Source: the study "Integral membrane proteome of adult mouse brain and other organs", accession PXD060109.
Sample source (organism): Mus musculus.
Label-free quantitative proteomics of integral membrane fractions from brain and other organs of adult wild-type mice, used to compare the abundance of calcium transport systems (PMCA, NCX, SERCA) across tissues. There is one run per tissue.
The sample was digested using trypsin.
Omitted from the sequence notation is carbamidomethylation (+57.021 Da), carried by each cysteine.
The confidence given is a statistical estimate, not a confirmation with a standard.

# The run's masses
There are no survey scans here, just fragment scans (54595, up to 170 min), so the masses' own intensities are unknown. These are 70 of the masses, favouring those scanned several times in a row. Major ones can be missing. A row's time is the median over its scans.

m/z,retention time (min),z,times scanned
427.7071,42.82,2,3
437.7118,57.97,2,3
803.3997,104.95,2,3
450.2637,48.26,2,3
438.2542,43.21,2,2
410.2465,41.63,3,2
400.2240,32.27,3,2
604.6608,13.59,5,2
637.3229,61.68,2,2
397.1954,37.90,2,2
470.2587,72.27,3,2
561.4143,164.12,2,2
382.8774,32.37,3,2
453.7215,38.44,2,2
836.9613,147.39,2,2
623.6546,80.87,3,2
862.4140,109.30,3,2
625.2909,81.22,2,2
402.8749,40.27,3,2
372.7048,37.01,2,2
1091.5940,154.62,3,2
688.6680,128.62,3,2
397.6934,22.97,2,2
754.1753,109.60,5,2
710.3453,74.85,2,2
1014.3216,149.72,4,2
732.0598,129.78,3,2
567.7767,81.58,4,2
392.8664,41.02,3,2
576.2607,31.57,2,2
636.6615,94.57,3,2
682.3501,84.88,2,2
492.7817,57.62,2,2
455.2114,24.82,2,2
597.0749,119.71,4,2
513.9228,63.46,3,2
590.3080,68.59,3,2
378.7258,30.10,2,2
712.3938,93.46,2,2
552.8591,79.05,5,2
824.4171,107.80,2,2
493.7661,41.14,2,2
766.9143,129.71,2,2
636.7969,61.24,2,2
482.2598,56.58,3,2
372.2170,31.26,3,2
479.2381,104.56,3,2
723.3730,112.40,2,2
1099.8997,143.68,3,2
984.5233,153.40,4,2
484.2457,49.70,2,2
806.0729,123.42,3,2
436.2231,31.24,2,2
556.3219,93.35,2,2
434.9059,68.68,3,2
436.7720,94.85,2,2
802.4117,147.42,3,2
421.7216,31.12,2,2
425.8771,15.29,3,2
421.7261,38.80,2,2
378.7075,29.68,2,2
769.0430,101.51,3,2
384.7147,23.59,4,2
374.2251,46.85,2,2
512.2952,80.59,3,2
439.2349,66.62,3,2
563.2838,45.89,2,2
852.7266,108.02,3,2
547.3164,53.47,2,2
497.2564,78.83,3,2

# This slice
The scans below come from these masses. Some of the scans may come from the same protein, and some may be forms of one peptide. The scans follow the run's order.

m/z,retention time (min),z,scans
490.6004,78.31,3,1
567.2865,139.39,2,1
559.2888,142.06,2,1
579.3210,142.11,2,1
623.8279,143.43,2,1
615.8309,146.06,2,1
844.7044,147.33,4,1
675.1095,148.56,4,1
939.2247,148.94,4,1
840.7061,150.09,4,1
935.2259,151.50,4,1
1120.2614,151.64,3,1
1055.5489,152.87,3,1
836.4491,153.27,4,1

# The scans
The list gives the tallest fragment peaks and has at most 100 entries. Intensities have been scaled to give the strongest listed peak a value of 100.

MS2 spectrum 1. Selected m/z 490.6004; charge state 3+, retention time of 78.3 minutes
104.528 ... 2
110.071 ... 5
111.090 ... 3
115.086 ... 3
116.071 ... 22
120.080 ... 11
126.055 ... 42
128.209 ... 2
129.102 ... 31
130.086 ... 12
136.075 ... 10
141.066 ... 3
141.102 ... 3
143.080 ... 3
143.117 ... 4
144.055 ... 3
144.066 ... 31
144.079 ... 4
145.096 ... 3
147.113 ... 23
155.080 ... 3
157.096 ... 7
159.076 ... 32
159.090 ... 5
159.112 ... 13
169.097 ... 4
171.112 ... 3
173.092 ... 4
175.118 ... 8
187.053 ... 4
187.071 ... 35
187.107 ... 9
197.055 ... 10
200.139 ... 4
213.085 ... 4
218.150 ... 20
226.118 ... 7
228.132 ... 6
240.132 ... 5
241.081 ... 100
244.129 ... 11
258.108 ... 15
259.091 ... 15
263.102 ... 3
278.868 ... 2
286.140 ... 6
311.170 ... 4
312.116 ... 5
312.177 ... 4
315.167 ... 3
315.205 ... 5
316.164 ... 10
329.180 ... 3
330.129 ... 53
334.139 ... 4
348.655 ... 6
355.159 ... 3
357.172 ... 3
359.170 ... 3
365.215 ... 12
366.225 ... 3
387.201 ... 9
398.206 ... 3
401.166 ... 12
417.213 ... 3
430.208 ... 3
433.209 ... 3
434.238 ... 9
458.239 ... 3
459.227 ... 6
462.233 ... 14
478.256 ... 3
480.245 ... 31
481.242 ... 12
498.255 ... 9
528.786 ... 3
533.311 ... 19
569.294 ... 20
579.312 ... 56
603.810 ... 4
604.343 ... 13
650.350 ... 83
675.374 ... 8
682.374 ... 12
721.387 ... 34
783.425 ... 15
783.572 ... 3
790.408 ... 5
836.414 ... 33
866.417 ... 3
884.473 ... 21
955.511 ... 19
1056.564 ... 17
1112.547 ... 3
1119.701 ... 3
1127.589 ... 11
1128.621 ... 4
Fragment assignments: [(110.071, "imm H"), (159.090, "imm W"), (159.112, "a2"), (169.097, "b2-H2O"), (175.118, "y1"), (187.107, "b2"), (226.118, "b3-H2O"), (244.129, "b3"), (312.177, "y2"), (478.256, "y8++"), (480.245, "y3-H2O"), (498.255, "y3"), (528.786, "y9++"), (569.294, "y4"), (682.374, "y5"), (783.425, "y6"), (884.473, "y7"), (955.511, "y8"), (1056.564, "y9"), (1127.589, "y10")]
What it could be:
1. VSGVATATTLAWHR (0.99)
From: Translocator protein (Tspo, P50637)

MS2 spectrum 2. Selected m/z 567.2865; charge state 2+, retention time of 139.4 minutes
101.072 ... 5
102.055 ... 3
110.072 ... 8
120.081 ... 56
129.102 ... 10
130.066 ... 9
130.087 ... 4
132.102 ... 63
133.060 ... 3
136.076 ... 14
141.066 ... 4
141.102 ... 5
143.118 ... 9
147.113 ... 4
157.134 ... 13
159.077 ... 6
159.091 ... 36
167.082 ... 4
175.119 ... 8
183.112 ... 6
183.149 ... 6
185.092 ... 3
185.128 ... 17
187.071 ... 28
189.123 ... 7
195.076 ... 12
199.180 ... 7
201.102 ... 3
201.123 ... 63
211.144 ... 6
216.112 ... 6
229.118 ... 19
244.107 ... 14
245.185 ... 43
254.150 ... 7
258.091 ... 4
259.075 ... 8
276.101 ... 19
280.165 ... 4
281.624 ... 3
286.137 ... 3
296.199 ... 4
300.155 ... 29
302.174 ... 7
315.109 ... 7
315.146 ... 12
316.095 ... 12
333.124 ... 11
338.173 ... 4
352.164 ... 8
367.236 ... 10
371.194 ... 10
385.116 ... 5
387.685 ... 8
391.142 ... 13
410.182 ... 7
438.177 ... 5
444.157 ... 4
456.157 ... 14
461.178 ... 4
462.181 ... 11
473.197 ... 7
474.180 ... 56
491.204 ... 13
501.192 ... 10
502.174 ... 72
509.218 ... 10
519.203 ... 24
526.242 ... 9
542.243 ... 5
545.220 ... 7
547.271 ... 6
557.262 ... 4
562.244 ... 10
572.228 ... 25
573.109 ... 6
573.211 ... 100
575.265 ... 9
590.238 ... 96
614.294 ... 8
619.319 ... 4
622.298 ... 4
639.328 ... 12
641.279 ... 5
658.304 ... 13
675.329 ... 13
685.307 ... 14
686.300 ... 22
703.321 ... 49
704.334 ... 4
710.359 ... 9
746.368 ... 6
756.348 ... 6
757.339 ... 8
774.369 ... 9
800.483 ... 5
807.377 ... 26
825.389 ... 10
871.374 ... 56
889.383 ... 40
Fragment assignments: [(101.072, "a1"), (132.102, "y1"), (157.134, "int(AL-CO)"), (159.077, "int(AD-CO)"), (159.091, "imm W"), (185.128, "int(AL)"), (187.071, "int(AD)"), (201.123, "int(DL-CO)"), (216.112, "int(GW-CO)"), (229.118, "int(DL)"), (244.107, "int(GW)"), (245.185, "y2"), (258.091, "b2-H2O"), (259.075, "b2-NH3"), (276.101, "b2"), (300.155, "int(LAD)"), (315.109, "b3-H2O"), (315.146, "int(GWA)"), (316.095, "b3-NH3"), (333.124, "b3"), (371.194, "int(ALAD)"), (391.142, "int(M[Oxidation]GW)"), (462.181, "int(M[Oxidation]GWA)"), (491.204, "a4"), (501.192, "b4-H2O"), (502.174, "b4-NH3"), (519.203, "b4"), (526.242, "b5-CH4SO"), (562.244, "a5"), (572.228, "b5-H2O"), (573.211, "b5-NH3"), (590.238, "b5"), (639.328, "b6-CH4SO"), (675.329, "a6"), (685.307, "b6-H2O"), (686.300, "b6-NH3"), (703.321, "b6"), (710.359, "b7-CH4SO"), (746.368, "a7"), (756.348, "b7-H2O"), (757.339, "b7-NH3"), (774.369, "b7"), (825.389, "b8-CH4SO"), (871.374, "b8-H2O"), (889.383, "b8")]
What it could be:
1. QM[Oxidation]GWALADLL (0.99)
From: Translocator protein (Tspo, P50637)

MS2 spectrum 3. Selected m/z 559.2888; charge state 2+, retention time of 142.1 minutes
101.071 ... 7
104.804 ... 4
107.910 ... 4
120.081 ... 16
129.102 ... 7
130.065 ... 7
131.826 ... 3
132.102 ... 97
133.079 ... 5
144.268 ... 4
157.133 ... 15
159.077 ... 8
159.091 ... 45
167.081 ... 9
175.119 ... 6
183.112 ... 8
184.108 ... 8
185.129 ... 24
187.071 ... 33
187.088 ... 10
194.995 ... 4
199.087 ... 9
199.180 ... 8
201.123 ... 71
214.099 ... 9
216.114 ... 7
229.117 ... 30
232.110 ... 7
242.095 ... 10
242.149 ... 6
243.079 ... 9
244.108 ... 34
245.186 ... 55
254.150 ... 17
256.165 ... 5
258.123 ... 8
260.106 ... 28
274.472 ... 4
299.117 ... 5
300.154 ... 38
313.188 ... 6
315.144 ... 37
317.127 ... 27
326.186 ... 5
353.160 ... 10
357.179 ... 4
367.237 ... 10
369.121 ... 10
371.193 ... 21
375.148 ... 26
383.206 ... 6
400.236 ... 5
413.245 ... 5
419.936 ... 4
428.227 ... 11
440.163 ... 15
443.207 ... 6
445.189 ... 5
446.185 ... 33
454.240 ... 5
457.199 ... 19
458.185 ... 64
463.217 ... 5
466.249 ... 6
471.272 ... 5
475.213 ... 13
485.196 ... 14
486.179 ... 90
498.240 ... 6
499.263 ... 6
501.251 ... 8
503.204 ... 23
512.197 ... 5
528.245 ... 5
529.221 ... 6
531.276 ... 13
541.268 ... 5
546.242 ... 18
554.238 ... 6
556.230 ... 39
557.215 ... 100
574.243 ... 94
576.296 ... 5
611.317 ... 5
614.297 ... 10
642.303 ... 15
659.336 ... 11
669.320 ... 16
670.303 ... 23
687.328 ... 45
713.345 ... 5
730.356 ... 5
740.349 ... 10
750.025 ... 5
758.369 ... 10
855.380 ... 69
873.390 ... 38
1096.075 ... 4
Against scan 2, the neutral mass is about 16.00 Da lighter. Shared peaks include that scan's y1 and y2. Moved by the same mass: scan 2's b2 to 260.106, b3 to 317.127, b4 to 503.204, b5 to 574.243, b6 to 687.328.
Fragment assignments: [(101.071, "a1"), (132.102, "y1"), (157.133, "int(AL-CO)"), (159.077, "int(AD-CO)"), (159.091, "imm W"), (185.129, "int(AL)"), (187.071, "int(AD)"), (201.123, "int(DL-CO)"), (216.114, "int(GW-CO)"), (229.117, "int(DL)"), (232.110, "a2"), (242.095, "b2-H2O"), (243.079, "b2-NH3"), (244.108, "int(GW)"), (245.186, "y2"), (256.165, "int(ALA)"), (258.123, "int(WA)"), (260.106, "b2"), (299.117, "b3-H2O"), (300.154, "int(LAD)"), (315.144, "int(GWA)"), (317.127, "b3"), (371.193, "int(ALAD)"), (375.148, "int(MGW)"), (428.227, "int(GWAL)"), (446.185, "int(MGWA)"), (475.213, "a4"), (485.196, "b4-H2O"), (486.179, "b4-NH3"), (503.204, "b4"), (556.230, "b5-H2O"), (557.215, "b5-NH3"), (574.243, "b5"), (659.336, "a6"), (669.320, "b6-H2O"), (670.303, "b6-NH3"), (687.328, "b6"), (740.349, "b7-H2O"), (758.369, "b7"), (855.380, "b8-H2O"), (873.390, "b8")]
What it could be:
1. QMGWALADLL (0.99)
From: Translocator protein (Tspo, P50637)

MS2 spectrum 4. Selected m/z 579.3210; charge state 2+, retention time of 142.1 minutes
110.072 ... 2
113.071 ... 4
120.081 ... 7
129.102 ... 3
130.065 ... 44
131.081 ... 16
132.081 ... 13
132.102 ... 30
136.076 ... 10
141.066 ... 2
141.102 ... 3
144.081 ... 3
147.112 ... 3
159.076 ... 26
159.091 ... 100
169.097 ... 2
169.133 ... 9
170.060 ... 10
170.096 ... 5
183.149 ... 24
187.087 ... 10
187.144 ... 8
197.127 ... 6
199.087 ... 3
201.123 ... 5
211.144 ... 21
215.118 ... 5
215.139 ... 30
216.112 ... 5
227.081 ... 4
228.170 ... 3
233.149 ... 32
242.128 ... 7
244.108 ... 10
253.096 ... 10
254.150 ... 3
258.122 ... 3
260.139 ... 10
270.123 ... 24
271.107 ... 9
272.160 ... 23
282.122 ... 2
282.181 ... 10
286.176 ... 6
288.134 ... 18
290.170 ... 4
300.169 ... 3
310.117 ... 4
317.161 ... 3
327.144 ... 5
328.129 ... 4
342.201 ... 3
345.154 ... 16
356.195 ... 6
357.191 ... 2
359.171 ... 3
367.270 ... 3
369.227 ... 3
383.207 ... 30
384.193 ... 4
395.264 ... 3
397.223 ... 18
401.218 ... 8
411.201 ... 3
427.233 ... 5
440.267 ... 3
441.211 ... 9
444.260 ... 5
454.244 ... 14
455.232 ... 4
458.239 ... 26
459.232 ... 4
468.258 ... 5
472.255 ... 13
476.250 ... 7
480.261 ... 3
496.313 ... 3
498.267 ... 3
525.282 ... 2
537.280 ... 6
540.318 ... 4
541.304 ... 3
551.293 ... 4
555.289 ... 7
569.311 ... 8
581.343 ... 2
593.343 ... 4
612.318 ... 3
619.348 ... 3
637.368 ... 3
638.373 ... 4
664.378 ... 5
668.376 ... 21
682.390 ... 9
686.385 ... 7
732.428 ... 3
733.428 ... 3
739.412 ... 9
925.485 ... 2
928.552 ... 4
Fragment assignments: [(131.081, "int(GT-CO)"), (132.102, "y1"), (141.066, "int(GT-H2O)"), (141.102, "int(AP-CO)"), (159.076, "int(GT)"), (159.091, "imm W"), (169.097, "int(AP)"), (183.149, "int(PI-CO)"), (211.144, "int(PI)"), (215.139, "y2-H2O"), (216.112, "int(WG-CO)"), (233.149, "y2"), (244.108, "int(WG)"), (260.139, "a2"), (270.123, "b2-H2O"), (272.160, "y3-H2O"), (282.181, "int(LAP)"), (286.176, "int(TLA)"), (288.134, "b2"), (290.170, "y3"), (300.169, "int(IW)"), (327.144, "int(WGT-H2O)"), (345.154, "int(WGT)"), (357.191, "int(IWG)"), (383.207, "b3-H2O"), (395.264, "int(LAPI)"), (397.223, "int(PIW)"), (401.218, "b3"), (444.260, "a4"), (454.244, "b4-H2O"), (458.239, "y4-H2O"), (468.258, "int(APIW)"), (472.255, "b4"), (476.250, "y4"), (551.293, "b5-H2O"), (555.289, "int(PIWGT)"), (569.311, "b5"), (664.378, "b6-H2O"), (668.376, "y6-H2O"), (682.390, "b6"), (686.385, "y6"), (739.412, "y7-H2O"), (925.485, "b8")]
What it could be:
1. WTLAPIWGTL (0.99)
From: Translocator protein (Tspo, P50637)

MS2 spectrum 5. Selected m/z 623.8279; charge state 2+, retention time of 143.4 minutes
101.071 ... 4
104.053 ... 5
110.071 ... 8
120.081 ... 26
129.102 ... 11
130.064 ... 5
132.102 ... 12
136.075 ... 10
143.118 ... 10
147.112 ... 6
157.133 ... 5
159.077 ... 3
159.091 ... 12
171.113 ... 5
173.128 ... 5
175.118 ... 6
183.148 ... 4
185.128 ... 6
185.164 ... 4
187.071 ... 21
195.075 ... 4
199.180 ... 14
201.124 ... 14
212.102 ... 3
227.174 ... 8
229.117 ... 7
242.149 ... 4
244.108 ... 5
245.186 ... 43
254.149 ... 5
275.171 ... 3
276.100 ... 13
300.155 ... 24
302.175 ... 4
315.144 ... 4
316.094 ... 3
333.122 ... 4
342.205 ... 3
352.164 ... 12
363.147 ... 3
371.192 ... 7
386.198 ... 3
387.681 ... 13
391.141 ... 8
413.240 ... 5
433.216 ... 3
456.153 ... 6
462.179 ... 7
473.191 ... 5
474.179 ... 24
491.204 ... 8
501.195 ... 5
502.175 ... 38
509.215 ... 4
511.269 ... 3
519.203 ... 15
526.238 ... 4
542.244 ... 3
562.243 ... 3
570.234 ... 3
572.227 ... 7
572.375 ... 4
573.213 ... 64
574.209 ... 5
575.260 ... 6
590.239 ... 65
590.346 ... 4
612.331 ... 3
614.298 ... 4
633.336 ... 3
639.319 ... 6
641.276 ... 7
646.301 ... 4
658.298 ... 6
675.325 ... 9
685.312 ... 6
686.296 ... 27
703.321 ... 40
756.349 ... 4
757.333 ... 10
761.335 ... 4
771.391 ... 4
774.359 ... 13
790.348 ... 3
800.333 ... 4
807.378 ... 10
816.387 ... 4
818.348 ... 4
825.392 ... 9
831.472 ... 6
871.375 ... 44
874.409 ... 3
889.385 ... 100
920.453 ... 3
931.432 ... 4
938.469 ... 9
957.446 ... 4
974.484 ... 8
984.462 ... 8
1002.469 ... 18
Relative to scan 2, the neutral mass is about 113.08 Da heavier. Recurring here: that scan's b3, b4, b5, b6, b7, b8, y1 and y2.
Fragment assignments: [(101.071, "a1"), (104.053, "imm M"), (132.102, "y1"), (157.133, "int(AL-CO)"), (159.077, "int(AD-CO)"), (159.091, "imm W"), (185.128, "int(AL)"), (187.071, "int(AD)"), (201.124, "int(DL-CO)"), (212.102, "b2-CH4SO"), (227.174, "y2-H2O"), (229.117, "int(DL)"), (244.108, "int(GW)"), (245.186, "y2"), (276.100, "b2"), (300.155, "int(LAD)"), (315.144, "int(GWA)"), (316.094, "b3-NH3"), (333.122, "b3"), (342.205, "int(DLL)"), (371.192, "int(ALAD)"), (391.141, "int(M[Oxidation]GW)"), (413.240, "int(LADL)"), (462.179, "int(M[Oxidation]GWA)"), (491.204, "a4"), (501.195, "b4-H2O"), (502.175, "b4-NH3"), (519.203, "b4"), (526.238, "b5-CH4SO"), (562.243, "a5"), (572.227, "b5-H2O"), (573.213, "b5-NH3"), (590.239, "b5"), (639.319, "b6-CH4SO"), (675.325, "a6"), (685.312, "b6-H2O"), (686.296, "b6-NH3"), (703.321, "b6"), (756.349, "b7-H2O"), (757.333, "b7-NH3"), (774.359, "b7"), (825.392, "b8-CH4SO"), (871.375, "b8-H2O"), (889.385, "b8"), (938.469, "b9-CH4SO"), (984.462, "b9-H2O"), (1002.469, "b9")]
What it could be:
1. QM[Oxidation]GWALADLLL (0.99)
From: Translocator protein (Tspo, P50637)

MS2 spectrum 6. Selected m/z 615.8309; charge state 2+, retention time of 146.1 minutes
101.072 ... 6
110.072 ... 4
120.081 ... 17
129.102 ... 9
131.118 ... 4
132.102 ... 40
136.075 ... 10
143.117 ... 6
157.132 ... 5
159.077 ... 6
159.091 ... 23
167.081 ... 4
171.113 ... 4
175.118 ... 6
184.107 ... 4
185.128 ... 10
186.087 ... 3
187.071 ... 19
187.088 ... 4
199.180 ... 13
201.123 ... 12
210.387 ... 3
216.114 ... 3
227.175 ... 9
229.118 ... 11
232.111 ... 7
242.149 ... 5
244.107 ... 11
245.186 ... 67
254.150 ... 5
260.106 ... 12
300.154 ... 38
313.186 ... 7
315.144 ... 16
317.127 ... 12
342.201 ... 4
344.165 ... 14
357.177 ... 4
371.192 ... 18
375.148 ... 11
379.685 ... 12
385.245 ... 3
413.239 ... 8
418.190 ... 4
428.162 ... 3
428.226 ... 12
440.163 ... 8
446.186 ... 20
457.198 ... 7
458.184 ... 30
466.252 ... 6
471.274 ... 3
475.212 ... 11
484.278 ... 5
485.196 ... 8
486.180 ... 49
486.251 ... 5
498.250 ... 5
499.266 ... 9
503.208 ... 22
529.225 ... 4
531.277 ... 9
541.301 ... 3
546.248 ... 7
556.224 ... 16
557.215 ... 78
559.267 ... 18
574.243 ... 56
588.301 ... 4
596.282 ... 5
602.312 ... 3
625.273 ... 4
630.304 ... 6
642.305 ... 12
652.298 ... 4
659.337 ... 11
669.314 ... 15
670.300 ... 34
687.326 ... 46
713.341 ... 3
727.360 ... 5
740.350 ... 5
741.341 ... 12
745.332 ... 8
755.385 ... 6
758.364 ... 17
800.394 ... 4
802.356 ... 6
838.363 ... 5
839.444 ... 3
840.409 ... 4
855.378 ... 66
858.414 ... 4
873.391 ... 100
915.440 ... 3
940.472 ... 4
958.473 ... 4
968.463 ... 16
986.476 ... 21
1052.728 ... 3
Against scan 5, the neutral mass is about 15.99 Da lighter. Recurring here: that scan's y1 and y2. Moved by the same mass: that scan's b2 to 260.106, b3 to 317.127, b4 to 503.208, b5 to 574.243, b6 to 687.326.
Fragment assignments: [(101.072, "a1"), (132.102, "y1"), (157.132, "int(AL-CO)"), (159.077, "int(AD-CO)"), (159.091, "imm W"), (185.128, "int(AL)"), (187.071, "int(AD)"), (201.123, "int(DL-CO)"), (216.114, "int(GW-CO)"), (227.175, "y2-H2O"), (229.118, "int(DL)"), (232.111, "a2"), (244.107, "int(GW)"), (245.186, "y2"), (260.106, "b2"), (300.154, "int(LAD)"), (315.144, "int(GWA)"), (317.127, "b3"), (342.201, "int(DLL)"), (371.192, "int(ALAD)"), (375.148, "int(MGW)"), (413.239, "int(LADL)"), (428.226, "int(GWAL)"), (446.186, "int(MGWA)"), (475.212, "a4"), (485.196, "b4-H2O"), (486.180, "b4-NH3"), (503.208, "b4"), (546.248, "a5"), (557.215, "b5-NH3"), (574.243, "b5"), (659.337, "a6"), (669.314, "b6-H2O"), (670.300, "b6-NH3"), (687.326, "b6"), (740.350, "b7-H2O"), (741.341, "b7-NH3"), (758.364, "b7"), (855.378, "b8-H2O"), (873.391, "b8"), (958.473, "a9"), (968.463, "b9-H2O"), (986.476, "b9")]
What it could be:
1. QMGWALADLLL (0.99)
From: Translocator protein (Tspo, P50637)

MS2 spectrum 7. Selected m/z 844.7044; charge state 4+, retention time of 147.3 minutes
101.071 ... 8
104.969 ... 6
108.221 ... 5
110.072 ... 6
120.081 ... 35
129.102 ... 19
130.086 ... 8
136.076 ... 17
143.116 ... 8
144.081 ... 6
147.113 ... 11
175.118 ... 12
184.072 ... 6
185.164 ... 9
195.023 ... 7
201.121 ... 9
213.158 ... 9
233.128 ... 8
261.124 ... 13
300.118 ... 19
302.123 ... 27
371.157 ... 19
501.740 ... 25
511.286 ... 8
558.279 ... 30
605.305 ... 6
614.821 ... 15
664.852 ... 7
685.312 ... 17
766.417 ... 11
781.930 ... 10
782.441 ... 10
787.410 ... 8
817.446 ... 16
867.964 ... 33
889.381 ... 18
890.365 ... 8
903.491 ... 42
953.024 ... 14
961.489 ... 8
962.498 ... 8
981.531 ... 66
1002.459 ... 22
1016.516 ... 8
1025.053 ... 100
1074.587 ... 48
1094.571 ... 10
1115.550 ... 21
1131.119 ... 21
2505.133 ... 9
Fragment assignments: [(101.071, "a1"), (110.072, "imm H"), (175.118, "y1"), (185.164, "int(LV-CO)"), (213.158, "int(LV)"), (685.312, "b6-H2O"), (781.930, "y14++"), (817.446, "y15++"), (867.964, "y16++"), (889.381, "b8"), (903.491, "y17++"), (953.024, "y18++"), (981.531, "y19++"), (1002.459, "b9"), (1025.053, "y20++"), (1074.587, "y21++"), (1115.550, "b10"), (1131.119, "y22++")]
What it could be:
1. QM[Oxidation]GWALADLLLVSGVATATTLAWHRVSPPAAR (0.90)
From: Translocator protein (Tspo, P50637)

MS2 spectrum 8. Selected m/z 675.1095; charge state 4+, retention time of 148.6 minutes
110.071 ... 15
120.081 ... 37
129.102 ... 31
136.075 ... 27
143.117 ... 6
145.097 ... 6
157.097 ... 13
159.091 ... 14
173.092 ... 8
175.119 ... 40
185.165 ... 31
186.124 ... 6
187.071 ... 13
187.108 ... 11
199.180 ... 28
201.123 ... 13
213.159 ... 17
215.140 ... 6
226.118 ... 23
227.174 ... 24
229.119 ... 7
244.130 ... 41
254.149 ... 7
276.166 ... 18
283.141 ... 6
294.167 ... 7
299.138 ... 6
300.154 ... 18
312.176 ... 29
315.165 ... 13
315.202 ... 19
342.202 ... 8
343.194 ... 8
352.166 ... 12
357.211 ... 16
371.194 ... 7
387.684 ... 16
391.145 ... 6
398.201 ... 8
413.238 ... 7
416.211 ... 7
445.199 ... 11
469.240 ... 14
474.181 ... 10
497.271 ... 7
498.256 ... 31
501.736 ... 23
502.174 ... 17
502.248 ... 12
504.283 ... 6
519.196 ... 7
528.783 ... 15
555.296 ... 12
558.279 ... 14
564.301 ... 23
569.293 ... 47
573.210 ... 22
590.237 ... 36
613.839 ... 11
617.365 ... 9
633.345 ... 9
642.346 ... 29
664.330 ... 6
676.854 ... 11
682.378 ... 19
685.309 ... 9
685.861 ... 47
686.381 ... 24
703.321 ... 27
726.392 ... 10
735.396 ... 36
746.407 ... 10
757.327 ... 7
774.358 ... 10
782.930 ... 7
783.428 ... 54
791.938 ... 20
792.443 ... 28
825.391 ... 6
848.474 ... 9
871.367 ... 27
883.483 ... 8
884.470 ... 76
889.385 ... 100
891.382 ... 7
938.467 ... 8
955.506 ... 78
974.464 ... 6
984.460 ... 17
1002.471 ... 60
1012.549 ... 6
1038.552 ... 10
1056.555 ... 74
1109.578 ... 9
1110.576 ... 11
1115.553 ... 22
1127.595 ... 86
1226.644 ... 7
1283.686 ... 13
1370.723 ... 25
Compared with scan 7, this peptide measures about 678.38 Da lighter. Shared peaks include that scan's b8, b9, b10 and y1. Moved by the same mass, divided by the ion's charge: scan 7's y16++ to 528.783 (y9++ here), y17++ to 564.301 (y10++ here), y18++ to 613.839 (y11++ here), y19++ to 642.346 (y12++ here), y20++ to 685.861 (y13++ here).
Fragment assignments: [(110.071, "imm H"), (129.102, "int(GV-CO)"), (145.097, "int(AT-CO)"), (157.097, "int(GV)"), (159.091, "imm W"), (173.092, "int(AT)"), (175.119, "y1"), (185.165, "int(LV-CO)"), (187.071, "int(AD)"), (187.108, "int(VS)"), (199.180, "int(LL-CO)"), (201.123, "int(DL-CO)"), (213.159, "int(LV)"), (215.140, "int(TL)"), (226.118, "int(VSG-H2O)"), (227.174, "int(LL)"), (229.119, "int(DL)"), (244.130, "int(VSG)"), (294.167, "y2-H2O"), (300.154, "int(LAD)"), (312.176, "y2"), (315.165, "int(SGVA)"), (342.202, "int(DLL)"), (343.194, "int(VSGV)"), (357.211, "int(LVSG)"), (371.194, "int(ALAD)"), (391.145, "int(M[Oxidation]GW)"), (413.238, "int(LADL)"), (498.256, "y3"), (502.174, "b4-NH3"), (519.196, "b4"), (528.783, "y9++"), (555.296, "y10-H2O++"), (564.301, "y10++"), (569.293, "y4"), (573.210, "b5-NH3"), (590.237, "b5"), (613.839, "y11++"), (633.345, "y12-H2O++"), (642.346, "y12++"), (676.854, "y13-H2O++"), (682.378, "y5"), (685.309, "b6-H2O"), (685.861, "y13++"), (703.321, "b6"), (726.392, "y14-H2O++"), (735.396, "y14++"), (757.327, "b7-NH3"), (774.358, "b7"), (782.930, "y15-H2O++"), (783.428, "y6"), (791.938, "y15++"), (792.443, "y15++ M+1"), (825.391, "b8-CH4SO"), (848.474, "y16++"), (871.367, "b8-H2O"), (884.470, "y7"), (889.385, "b8"), (938.467, "b9-CH4SO"), (955.506, "y8"), (984.460, "b9-H2O"), (1002.471, "b9"), (1038.552, "y9-H2O"), (1056.555, "y9"), (1109.578, "y10-H2O"), (1110.576, "y10-NH3"), (1115.553, "b10"), (1127.595, "y10"), (1283.686, "y12"), (1370.723, "y13")]
What it could be:
1. QM[Oxidation]GWALADLLLVSGVATATTLAWHR (0.99)
From: Translocator protein (Tspo, P50637)

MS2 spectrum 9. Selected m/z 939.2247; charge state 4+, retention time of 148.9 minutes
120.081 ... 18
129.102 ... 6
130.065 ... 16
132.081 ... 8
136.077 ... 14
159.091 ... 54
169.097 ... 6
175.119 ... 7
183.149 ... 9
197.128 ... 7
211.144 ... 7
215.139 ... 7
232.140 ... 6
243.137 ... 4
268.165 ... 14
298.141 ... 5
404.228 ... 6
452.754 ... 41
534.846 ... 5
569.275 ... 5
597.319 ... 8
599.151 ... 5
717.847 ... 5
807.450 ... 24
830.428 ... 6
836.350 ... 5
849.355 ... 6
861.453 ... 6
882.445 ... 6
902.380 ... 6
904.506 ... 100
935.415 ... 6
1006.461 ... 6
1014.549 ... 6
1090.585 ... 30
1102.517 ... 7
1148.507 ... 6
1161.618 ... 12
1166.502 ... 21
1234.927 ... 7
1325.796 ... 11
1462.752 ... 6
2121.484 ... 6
Fragment assignments: [(120.081, "imm F"), (136.077, "imm Y"), (159.091, "imm W"), (175.119, "y1"), (183.149, "int(PL-CO)"), (197.128, "int(VP)"), (211.144, "int(PL)"), (215.139, "a2"), (243.137, "b2"), (268.165, "int(PLG)"), (404.228, "y7++"), (452.754, "y8++"), (597.319, "y5"), (807.450, "y7"), (849.355, "b8"), (902.380, "b9-H2O"), (904.506, "y8"), (1090.585, "y9"), (1148.507, "b11-H2O"), (1161.618, "y10"), (1166.502, "b11")]
What it could be:
1. ELGGFTEDAM[Oxidation]VPLGLYTGQLALNWAWPPIFFGAR (0.90)
From: Translocator protein (Tspo, P50637)

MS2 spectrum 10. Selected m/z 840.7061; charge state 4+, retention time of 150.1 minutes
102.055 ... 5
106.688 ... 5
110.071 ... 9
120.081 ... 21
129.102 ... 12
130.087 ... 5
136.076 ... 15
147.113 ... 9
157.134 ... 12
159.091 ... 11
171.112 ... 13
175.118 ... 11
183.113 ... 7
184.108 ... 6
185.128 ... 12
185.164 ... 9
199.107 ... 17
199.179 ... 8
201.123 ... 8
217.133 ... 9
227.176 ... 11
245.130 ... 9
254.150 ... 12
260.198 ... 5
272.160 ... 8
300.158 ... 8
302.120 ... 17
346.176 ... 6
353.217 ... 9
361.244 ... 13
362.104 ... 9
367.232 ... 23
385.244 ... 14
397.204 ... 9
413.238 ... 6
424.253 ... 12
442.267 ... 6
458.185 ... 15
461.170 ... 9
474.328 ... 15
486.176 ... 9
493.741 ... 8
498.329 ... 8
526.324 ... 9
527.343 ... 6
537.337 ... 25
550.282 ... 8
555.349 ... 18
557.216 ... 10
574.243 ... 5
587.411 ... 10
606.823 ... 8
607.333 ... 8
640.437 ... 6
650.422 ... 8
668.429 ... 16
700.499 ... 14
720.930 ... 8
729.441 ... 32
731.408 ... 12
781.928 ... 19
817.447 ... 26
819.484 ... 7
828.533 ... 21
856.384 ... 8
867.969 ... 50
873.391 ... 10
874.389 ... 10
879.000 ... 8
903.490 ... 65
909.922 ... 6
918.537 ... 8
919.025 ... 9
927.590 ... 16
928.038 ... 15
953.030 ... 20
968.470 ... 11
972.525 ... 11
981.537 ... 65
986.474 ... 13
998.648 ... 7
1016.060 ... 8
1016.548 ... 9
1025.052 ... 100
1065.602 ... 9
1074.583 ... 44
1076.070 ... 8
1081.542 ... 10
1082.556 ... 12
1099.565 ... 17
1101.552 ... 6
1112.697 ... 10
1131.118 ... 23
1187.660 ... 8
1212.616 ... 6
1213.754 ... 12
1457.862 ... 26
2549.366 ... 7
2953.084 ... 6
Compared with scan 7, the neutral mass is about 15.99 Da lighter. The peaks in common include that scan's y15++, y16++, y17++, y18++, y19++, y20++, y21++ and y22++. Moved by the same mass: that scan's b8 to 873.391, b9 to 986.474, b10 to 1099.565.
Fragment assignments: [(110.071, "imm H"), (159.091, "imm W"), (171.112, "int(VA)"), (175.118, "y1"), (199.179, "int(LL-CO)"), (227.176, "int(LL)"), (413.238, "int(LADL)"), (486.176, "b4-NH3"), (557.216, "b5-NH3"), (574.243, "b5"), (731.408, "y13++"), (781.928, "y14++"), (817.447, "y15++"), (867.969, "y16++"), (873.391, "b8"), (874.389, "b8 M+1"), (903.490, "y17++"), (953.030, "y18++"), (968.470, "b9-H2O"), (972.525, "y19-H2O++"), (981.537, "y19++"), (986.474, "b9"), (1016.548, "y20-NH3++"), (1025.052, "y20++"), (1074.583, "y21++"), (1081.542, "b10-H2O"), (1099.565, "b10"), (1131.118, "y22++"), (1187.660, "y23++")]
What it could be:
1. QMGWALADLLLVSGVATATTLAWHRVSPPAAR (0.90)
From: Translocator protein (Tspo, P50637)
Further peaks fit a co-eluting peptide: ALSLLGLPTPTPFTNAVQLLLTLK [z=3] - y1 147.113, b2 185.128, y2 260.198, b3 272.160, y3 361.244, b4 385.244, y4 474.328, b5 498.329, b6 555.349, y5 587.411, b7 668.429, y6 700.499, y10 1112.697, y11 1213.754, y13 1457.862

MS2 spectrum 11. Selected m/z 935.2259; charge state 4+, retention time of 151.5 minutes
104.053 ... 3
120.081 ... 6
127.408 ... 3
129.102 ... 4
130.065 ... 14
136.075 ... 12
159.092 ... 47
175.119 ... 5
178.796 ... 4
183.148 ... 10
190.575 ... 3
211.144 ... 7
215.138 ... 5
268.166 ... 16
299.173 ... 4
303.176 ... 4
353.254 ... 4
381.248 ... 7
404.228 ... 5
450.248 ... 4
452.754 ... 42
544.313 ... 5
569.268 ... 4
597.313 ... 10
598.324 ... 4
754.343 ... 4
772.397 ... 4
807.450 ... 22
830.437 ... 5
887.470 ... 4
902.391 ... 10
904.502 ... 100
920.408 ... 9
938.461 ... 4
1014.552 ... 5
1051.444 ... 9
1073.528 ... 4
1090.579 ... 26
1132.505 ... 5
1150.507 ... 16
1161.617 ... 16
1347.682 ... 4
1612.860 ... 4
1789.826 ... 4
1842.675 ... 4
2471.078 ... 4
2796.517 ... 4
Against scan 9, this peptide measures about 16.00 Da lighter. The peaks in common include scan 9's y1, y5, y7, y7++, y8, y8++, y9 and y10. Moved by the same mass: scan 9's b11 to 1150.507.
Fragment assignments: [(104.053, "imm M"), (120.081, "imm F"), (136.075, "imm Y"), (159.092, "imm W"), (175.119, "y1"), (183.148, "int(PL-CO)"), (211.144, "int(PL)"), (215.138, "a2"), (268.166, "int(PLG)"), (299.173, "int(GQL)"), (303.176, "y3"), (381.248, "int(PLGL)"), (404.228, "y7++"), (450.248, "y4"), (452.754, "y8++"), (544.313, "int(PLGLY)"), (597.313, "y5"), (807.450, "y7"), (887.470, "y8-NH3"), (902.391, "b9-H2O"), (904.502, "y8"), (920.408, "b9"), (1051.444, "b10"), (1090.579, "y9"), (1132.505, "b11-H2O"), (1150.507, "b11"), (1161.617, "y10"), (1347.682, "y11")]
What it could be:
1. ELGGFTEDAMVPLGLYTGQLALNWAWPPIFFGAR (0.90)
From: Translocator protein (Tspo, P50637)

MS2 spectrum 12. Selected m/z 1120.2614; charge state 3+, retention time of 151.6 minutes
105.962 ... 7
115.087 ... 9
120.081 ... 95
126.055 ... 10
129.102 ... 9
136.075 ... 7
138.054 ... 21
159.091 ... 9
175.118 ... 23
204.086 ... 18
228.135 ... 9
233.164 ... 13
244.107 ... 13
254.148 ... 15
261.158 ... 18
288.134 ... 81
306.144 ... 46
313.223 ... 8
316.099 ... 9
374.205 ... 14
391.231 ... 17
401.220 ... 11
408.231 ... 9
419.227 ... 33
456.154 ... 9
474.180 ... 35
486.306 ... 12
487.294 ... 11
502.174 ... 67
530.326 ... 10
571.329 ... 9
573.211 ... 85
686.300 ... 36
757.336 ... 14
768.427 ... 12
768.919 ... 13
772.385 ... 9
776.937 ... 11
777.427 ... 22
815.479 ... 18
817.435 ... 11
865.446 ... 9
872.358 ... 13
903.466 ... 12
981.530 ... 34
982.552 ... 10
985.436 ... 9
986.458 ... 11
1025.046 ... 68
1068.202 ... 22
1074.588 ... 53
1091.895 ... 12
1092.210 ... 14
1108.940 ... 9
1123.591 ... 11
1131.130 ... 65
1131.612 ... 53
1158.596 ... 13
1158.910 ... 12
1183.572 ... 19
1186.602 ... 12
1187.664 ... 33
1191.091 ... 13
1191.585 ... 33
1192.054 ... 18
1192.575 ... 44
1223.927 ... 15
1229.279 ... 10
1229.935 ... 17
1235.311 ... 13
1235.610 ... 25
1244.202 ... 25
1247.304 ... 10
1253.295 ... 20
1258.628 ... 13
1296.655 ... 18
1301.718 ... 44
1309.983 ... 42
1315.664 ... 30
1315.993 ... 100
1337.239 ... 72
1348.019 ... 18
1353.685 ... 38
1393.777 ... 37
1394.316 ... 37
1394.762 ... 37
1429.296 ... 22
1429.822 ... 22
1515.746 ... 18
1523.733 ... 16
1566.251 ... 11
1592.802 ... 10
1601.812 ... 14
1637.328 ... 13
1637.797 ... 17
Relative to scan 7, this peptide measures about 17.03 Da lighter. Recurring here: scan 7's y1, y15++, y19++, y20++, y21++ and y22++. Shifted by that mass: scan 7's b8 to 872.358, b9 to 985.436.
Fragment assignments: [(159.091, "imm W"), (175.118, "y1"), (228.135, "int(GVA)"), (316.099, "b3"), (474.180, "a4"), (502.174, "b4"), (573.211, "b5"), (686.300, "b6"), (757.336, "b7"), (817.435, "y15++"), (872.358, "b8"), (981.530, "y19++"), (985.436, "b9"), (1025.046, "y20++"), (1074.588, "y21++"), (1131.130, "y22++"), (1187.664, "y23++"), (1244.202, "y24++"), (1301.718, "y25++"), (1337.239, "y26++"), (1393.777, "y27++"), (1429.296, "y28++")]
What it could be:
1. [Gln->pyro-Glu]-QM[Oxidation]GWALADLLLVSGVATATTLAWHRVSPPAAR (0.90)
From: Translocator protein (Tspo, P50637)

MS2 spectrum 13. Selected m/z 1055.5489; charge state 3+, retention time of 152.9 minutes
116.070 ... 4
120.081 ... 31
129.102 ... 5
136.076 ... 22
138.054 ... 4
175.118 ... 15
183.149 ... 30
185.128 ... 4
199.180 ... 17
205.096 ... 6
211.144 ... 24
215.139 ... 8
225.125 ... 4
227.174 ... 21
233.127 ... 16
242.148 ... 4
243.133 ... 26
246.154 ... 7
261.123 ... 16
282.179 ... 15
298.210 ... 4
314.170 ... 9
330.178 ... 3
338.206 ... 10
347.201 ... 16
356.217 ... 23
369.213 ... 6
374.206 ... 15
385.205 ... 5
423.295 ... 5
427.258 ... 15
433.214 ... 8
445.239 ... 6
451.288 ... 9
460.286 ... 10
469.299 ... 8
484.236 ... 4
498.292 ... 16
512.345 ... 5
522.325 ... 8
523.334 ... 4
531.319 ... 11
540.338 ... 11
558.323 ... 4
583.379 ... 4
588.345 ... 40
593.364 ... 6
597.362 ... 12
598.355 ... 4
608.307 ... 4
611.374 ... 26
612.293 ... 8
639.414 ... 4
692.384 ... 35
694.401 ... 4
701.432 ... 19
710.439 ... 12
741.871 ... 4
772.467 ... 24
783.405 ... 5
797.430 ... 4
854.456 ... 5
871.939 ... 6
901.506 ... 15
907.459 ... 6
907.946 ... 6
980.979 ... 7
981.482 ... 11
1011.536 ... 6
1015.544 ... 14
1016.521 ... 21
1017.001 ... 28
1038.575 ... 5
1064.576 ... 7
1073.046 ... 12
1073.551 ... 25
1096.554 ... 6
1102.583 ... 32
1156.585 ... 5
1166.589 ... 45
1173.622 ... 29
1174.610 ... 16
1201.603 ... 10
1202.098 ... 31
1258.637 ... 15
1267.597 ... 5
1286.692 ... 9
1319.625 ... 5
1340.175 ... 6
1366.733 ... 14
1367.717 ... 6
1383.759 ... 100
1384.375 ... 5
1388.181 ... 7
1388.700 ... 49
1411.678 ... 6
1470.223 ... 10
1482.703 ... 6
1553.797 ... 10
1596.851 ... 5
Fragment assignments: [(120.081, "imm F"), (136.076, "imm Y"), (175.118, "y1"), (199.180, "a2"), (227.174, "b2"), (433.214, "y4"), (871.939, "y14++"), (907.459, "y15++"), (980.979, "y16++"), (981.482, "y16++ M+1"), (1016.521, "y17++"), (1073.046, "y18++"), (1073.551, "y18++ M+1"), (1201.603, "y20++"), (1366.733, "b22++"), (1388.181, "y23++"), (1411.678, "y11-H2O")]
What it could be:
1. LLYPYLAWLAFATVLNYYVWRDNSGR (0.90)
From: Translocator protein (Tspo, P50637)

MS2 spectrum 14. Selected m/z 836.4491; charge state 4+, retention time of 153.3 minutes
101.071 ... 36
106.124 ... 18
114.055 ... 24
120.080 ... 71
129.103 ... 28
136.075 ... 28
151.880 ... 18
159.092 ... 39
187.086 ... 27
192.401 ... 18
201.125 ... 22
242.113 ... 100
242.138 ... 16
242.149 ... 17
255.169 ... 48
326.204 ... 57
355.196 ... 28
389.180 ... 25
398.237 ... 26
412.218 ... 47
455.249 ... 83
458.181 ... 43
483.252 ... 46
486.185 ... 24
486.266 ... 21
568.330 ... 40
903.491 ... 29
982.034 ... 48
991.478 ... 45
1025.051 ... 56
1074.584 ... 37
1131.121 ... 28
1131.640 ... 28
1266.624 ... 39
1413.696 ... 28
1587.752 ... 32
Relative to scan 12, the neutral mass is about 16.00 Da lighter. The peaks in common include scan 12's y20++, y21++ and y22++. Moved by the same mass: that scan's b4 to 486.185.
Fragment assignments: [(101.071, "imm Q"), (159.092, "imm W"), (458.181, "a4"), (486.185, "b4"), (903.491, "y17++"), (1025.051, "y20++"), (1074.584, "y21++"), (1131.121, "y22++")]
What it could be:
1. [Gln->pyro-Glu]-QMGWALADLLLVSGVATATTLAWHRVSPPAAR (0.60)
From: Translocator protein (Tspo, P50637), if the peptide is right

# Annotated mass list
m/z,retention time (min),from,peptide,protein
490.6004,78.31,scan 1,VSGVATATTLAWHR,Tspo
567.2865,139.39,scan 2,QM[Oxidation]GWALADLL,Tspo
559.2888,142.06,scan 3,QMGWALADLL,Tspo
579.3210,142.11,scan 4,WTLAPIWGTL,Tspo
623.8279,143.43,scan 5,QM[Oxidation]GWALADLLL,Tspo
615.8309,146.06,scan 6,QMGWALADLLL,Tspo
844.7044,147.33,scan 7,QM[Oxidation]GWALADLLLVSGVATATTLAWHRVSPPAAR,Tspo
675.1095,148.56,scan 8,QM[Oxidation]GWALADLLLVSGVATATTLAWHR,Tspo
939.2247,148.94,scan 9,ELGGFTEDAM[Oxidation]VPLGLYTGQLALNWAWPPIFFGAR,Tspo
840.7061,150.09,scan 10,QMGWALADLLLVSGVATATTLAWHRVSPPAAR,Tspo
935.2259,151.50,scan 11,ELGGFTEDAMVPLGLYTGQLALNWAWPPIFFGAR,Tspo
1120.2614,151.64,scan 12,[Gln->pyro-Glu]-QM[Oxidation]GWALADLLLVSGVATATTLAWHRVSPPAAR,Tspo
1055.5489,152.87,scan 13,LLYPYLAWLAFATVLNYYVWRDNSGR,Tspo
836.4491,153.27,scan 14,[Gln->pyro-Glu]-QMGWALADLLLVSGVATATTLAWHRVSPPAAR (uncertain),"Tspo, if the peptide is right"

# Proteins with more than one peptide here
- Scans 1, 2, 3, 4, 5, 6, 7, 8, 9, 10, 11, 12 and 13: 8 peptides of Translocator protein (Tspo, P50637). These scans cover residues 47-56 and 70-161 of its 169 residues. Scan 14 may belong here too.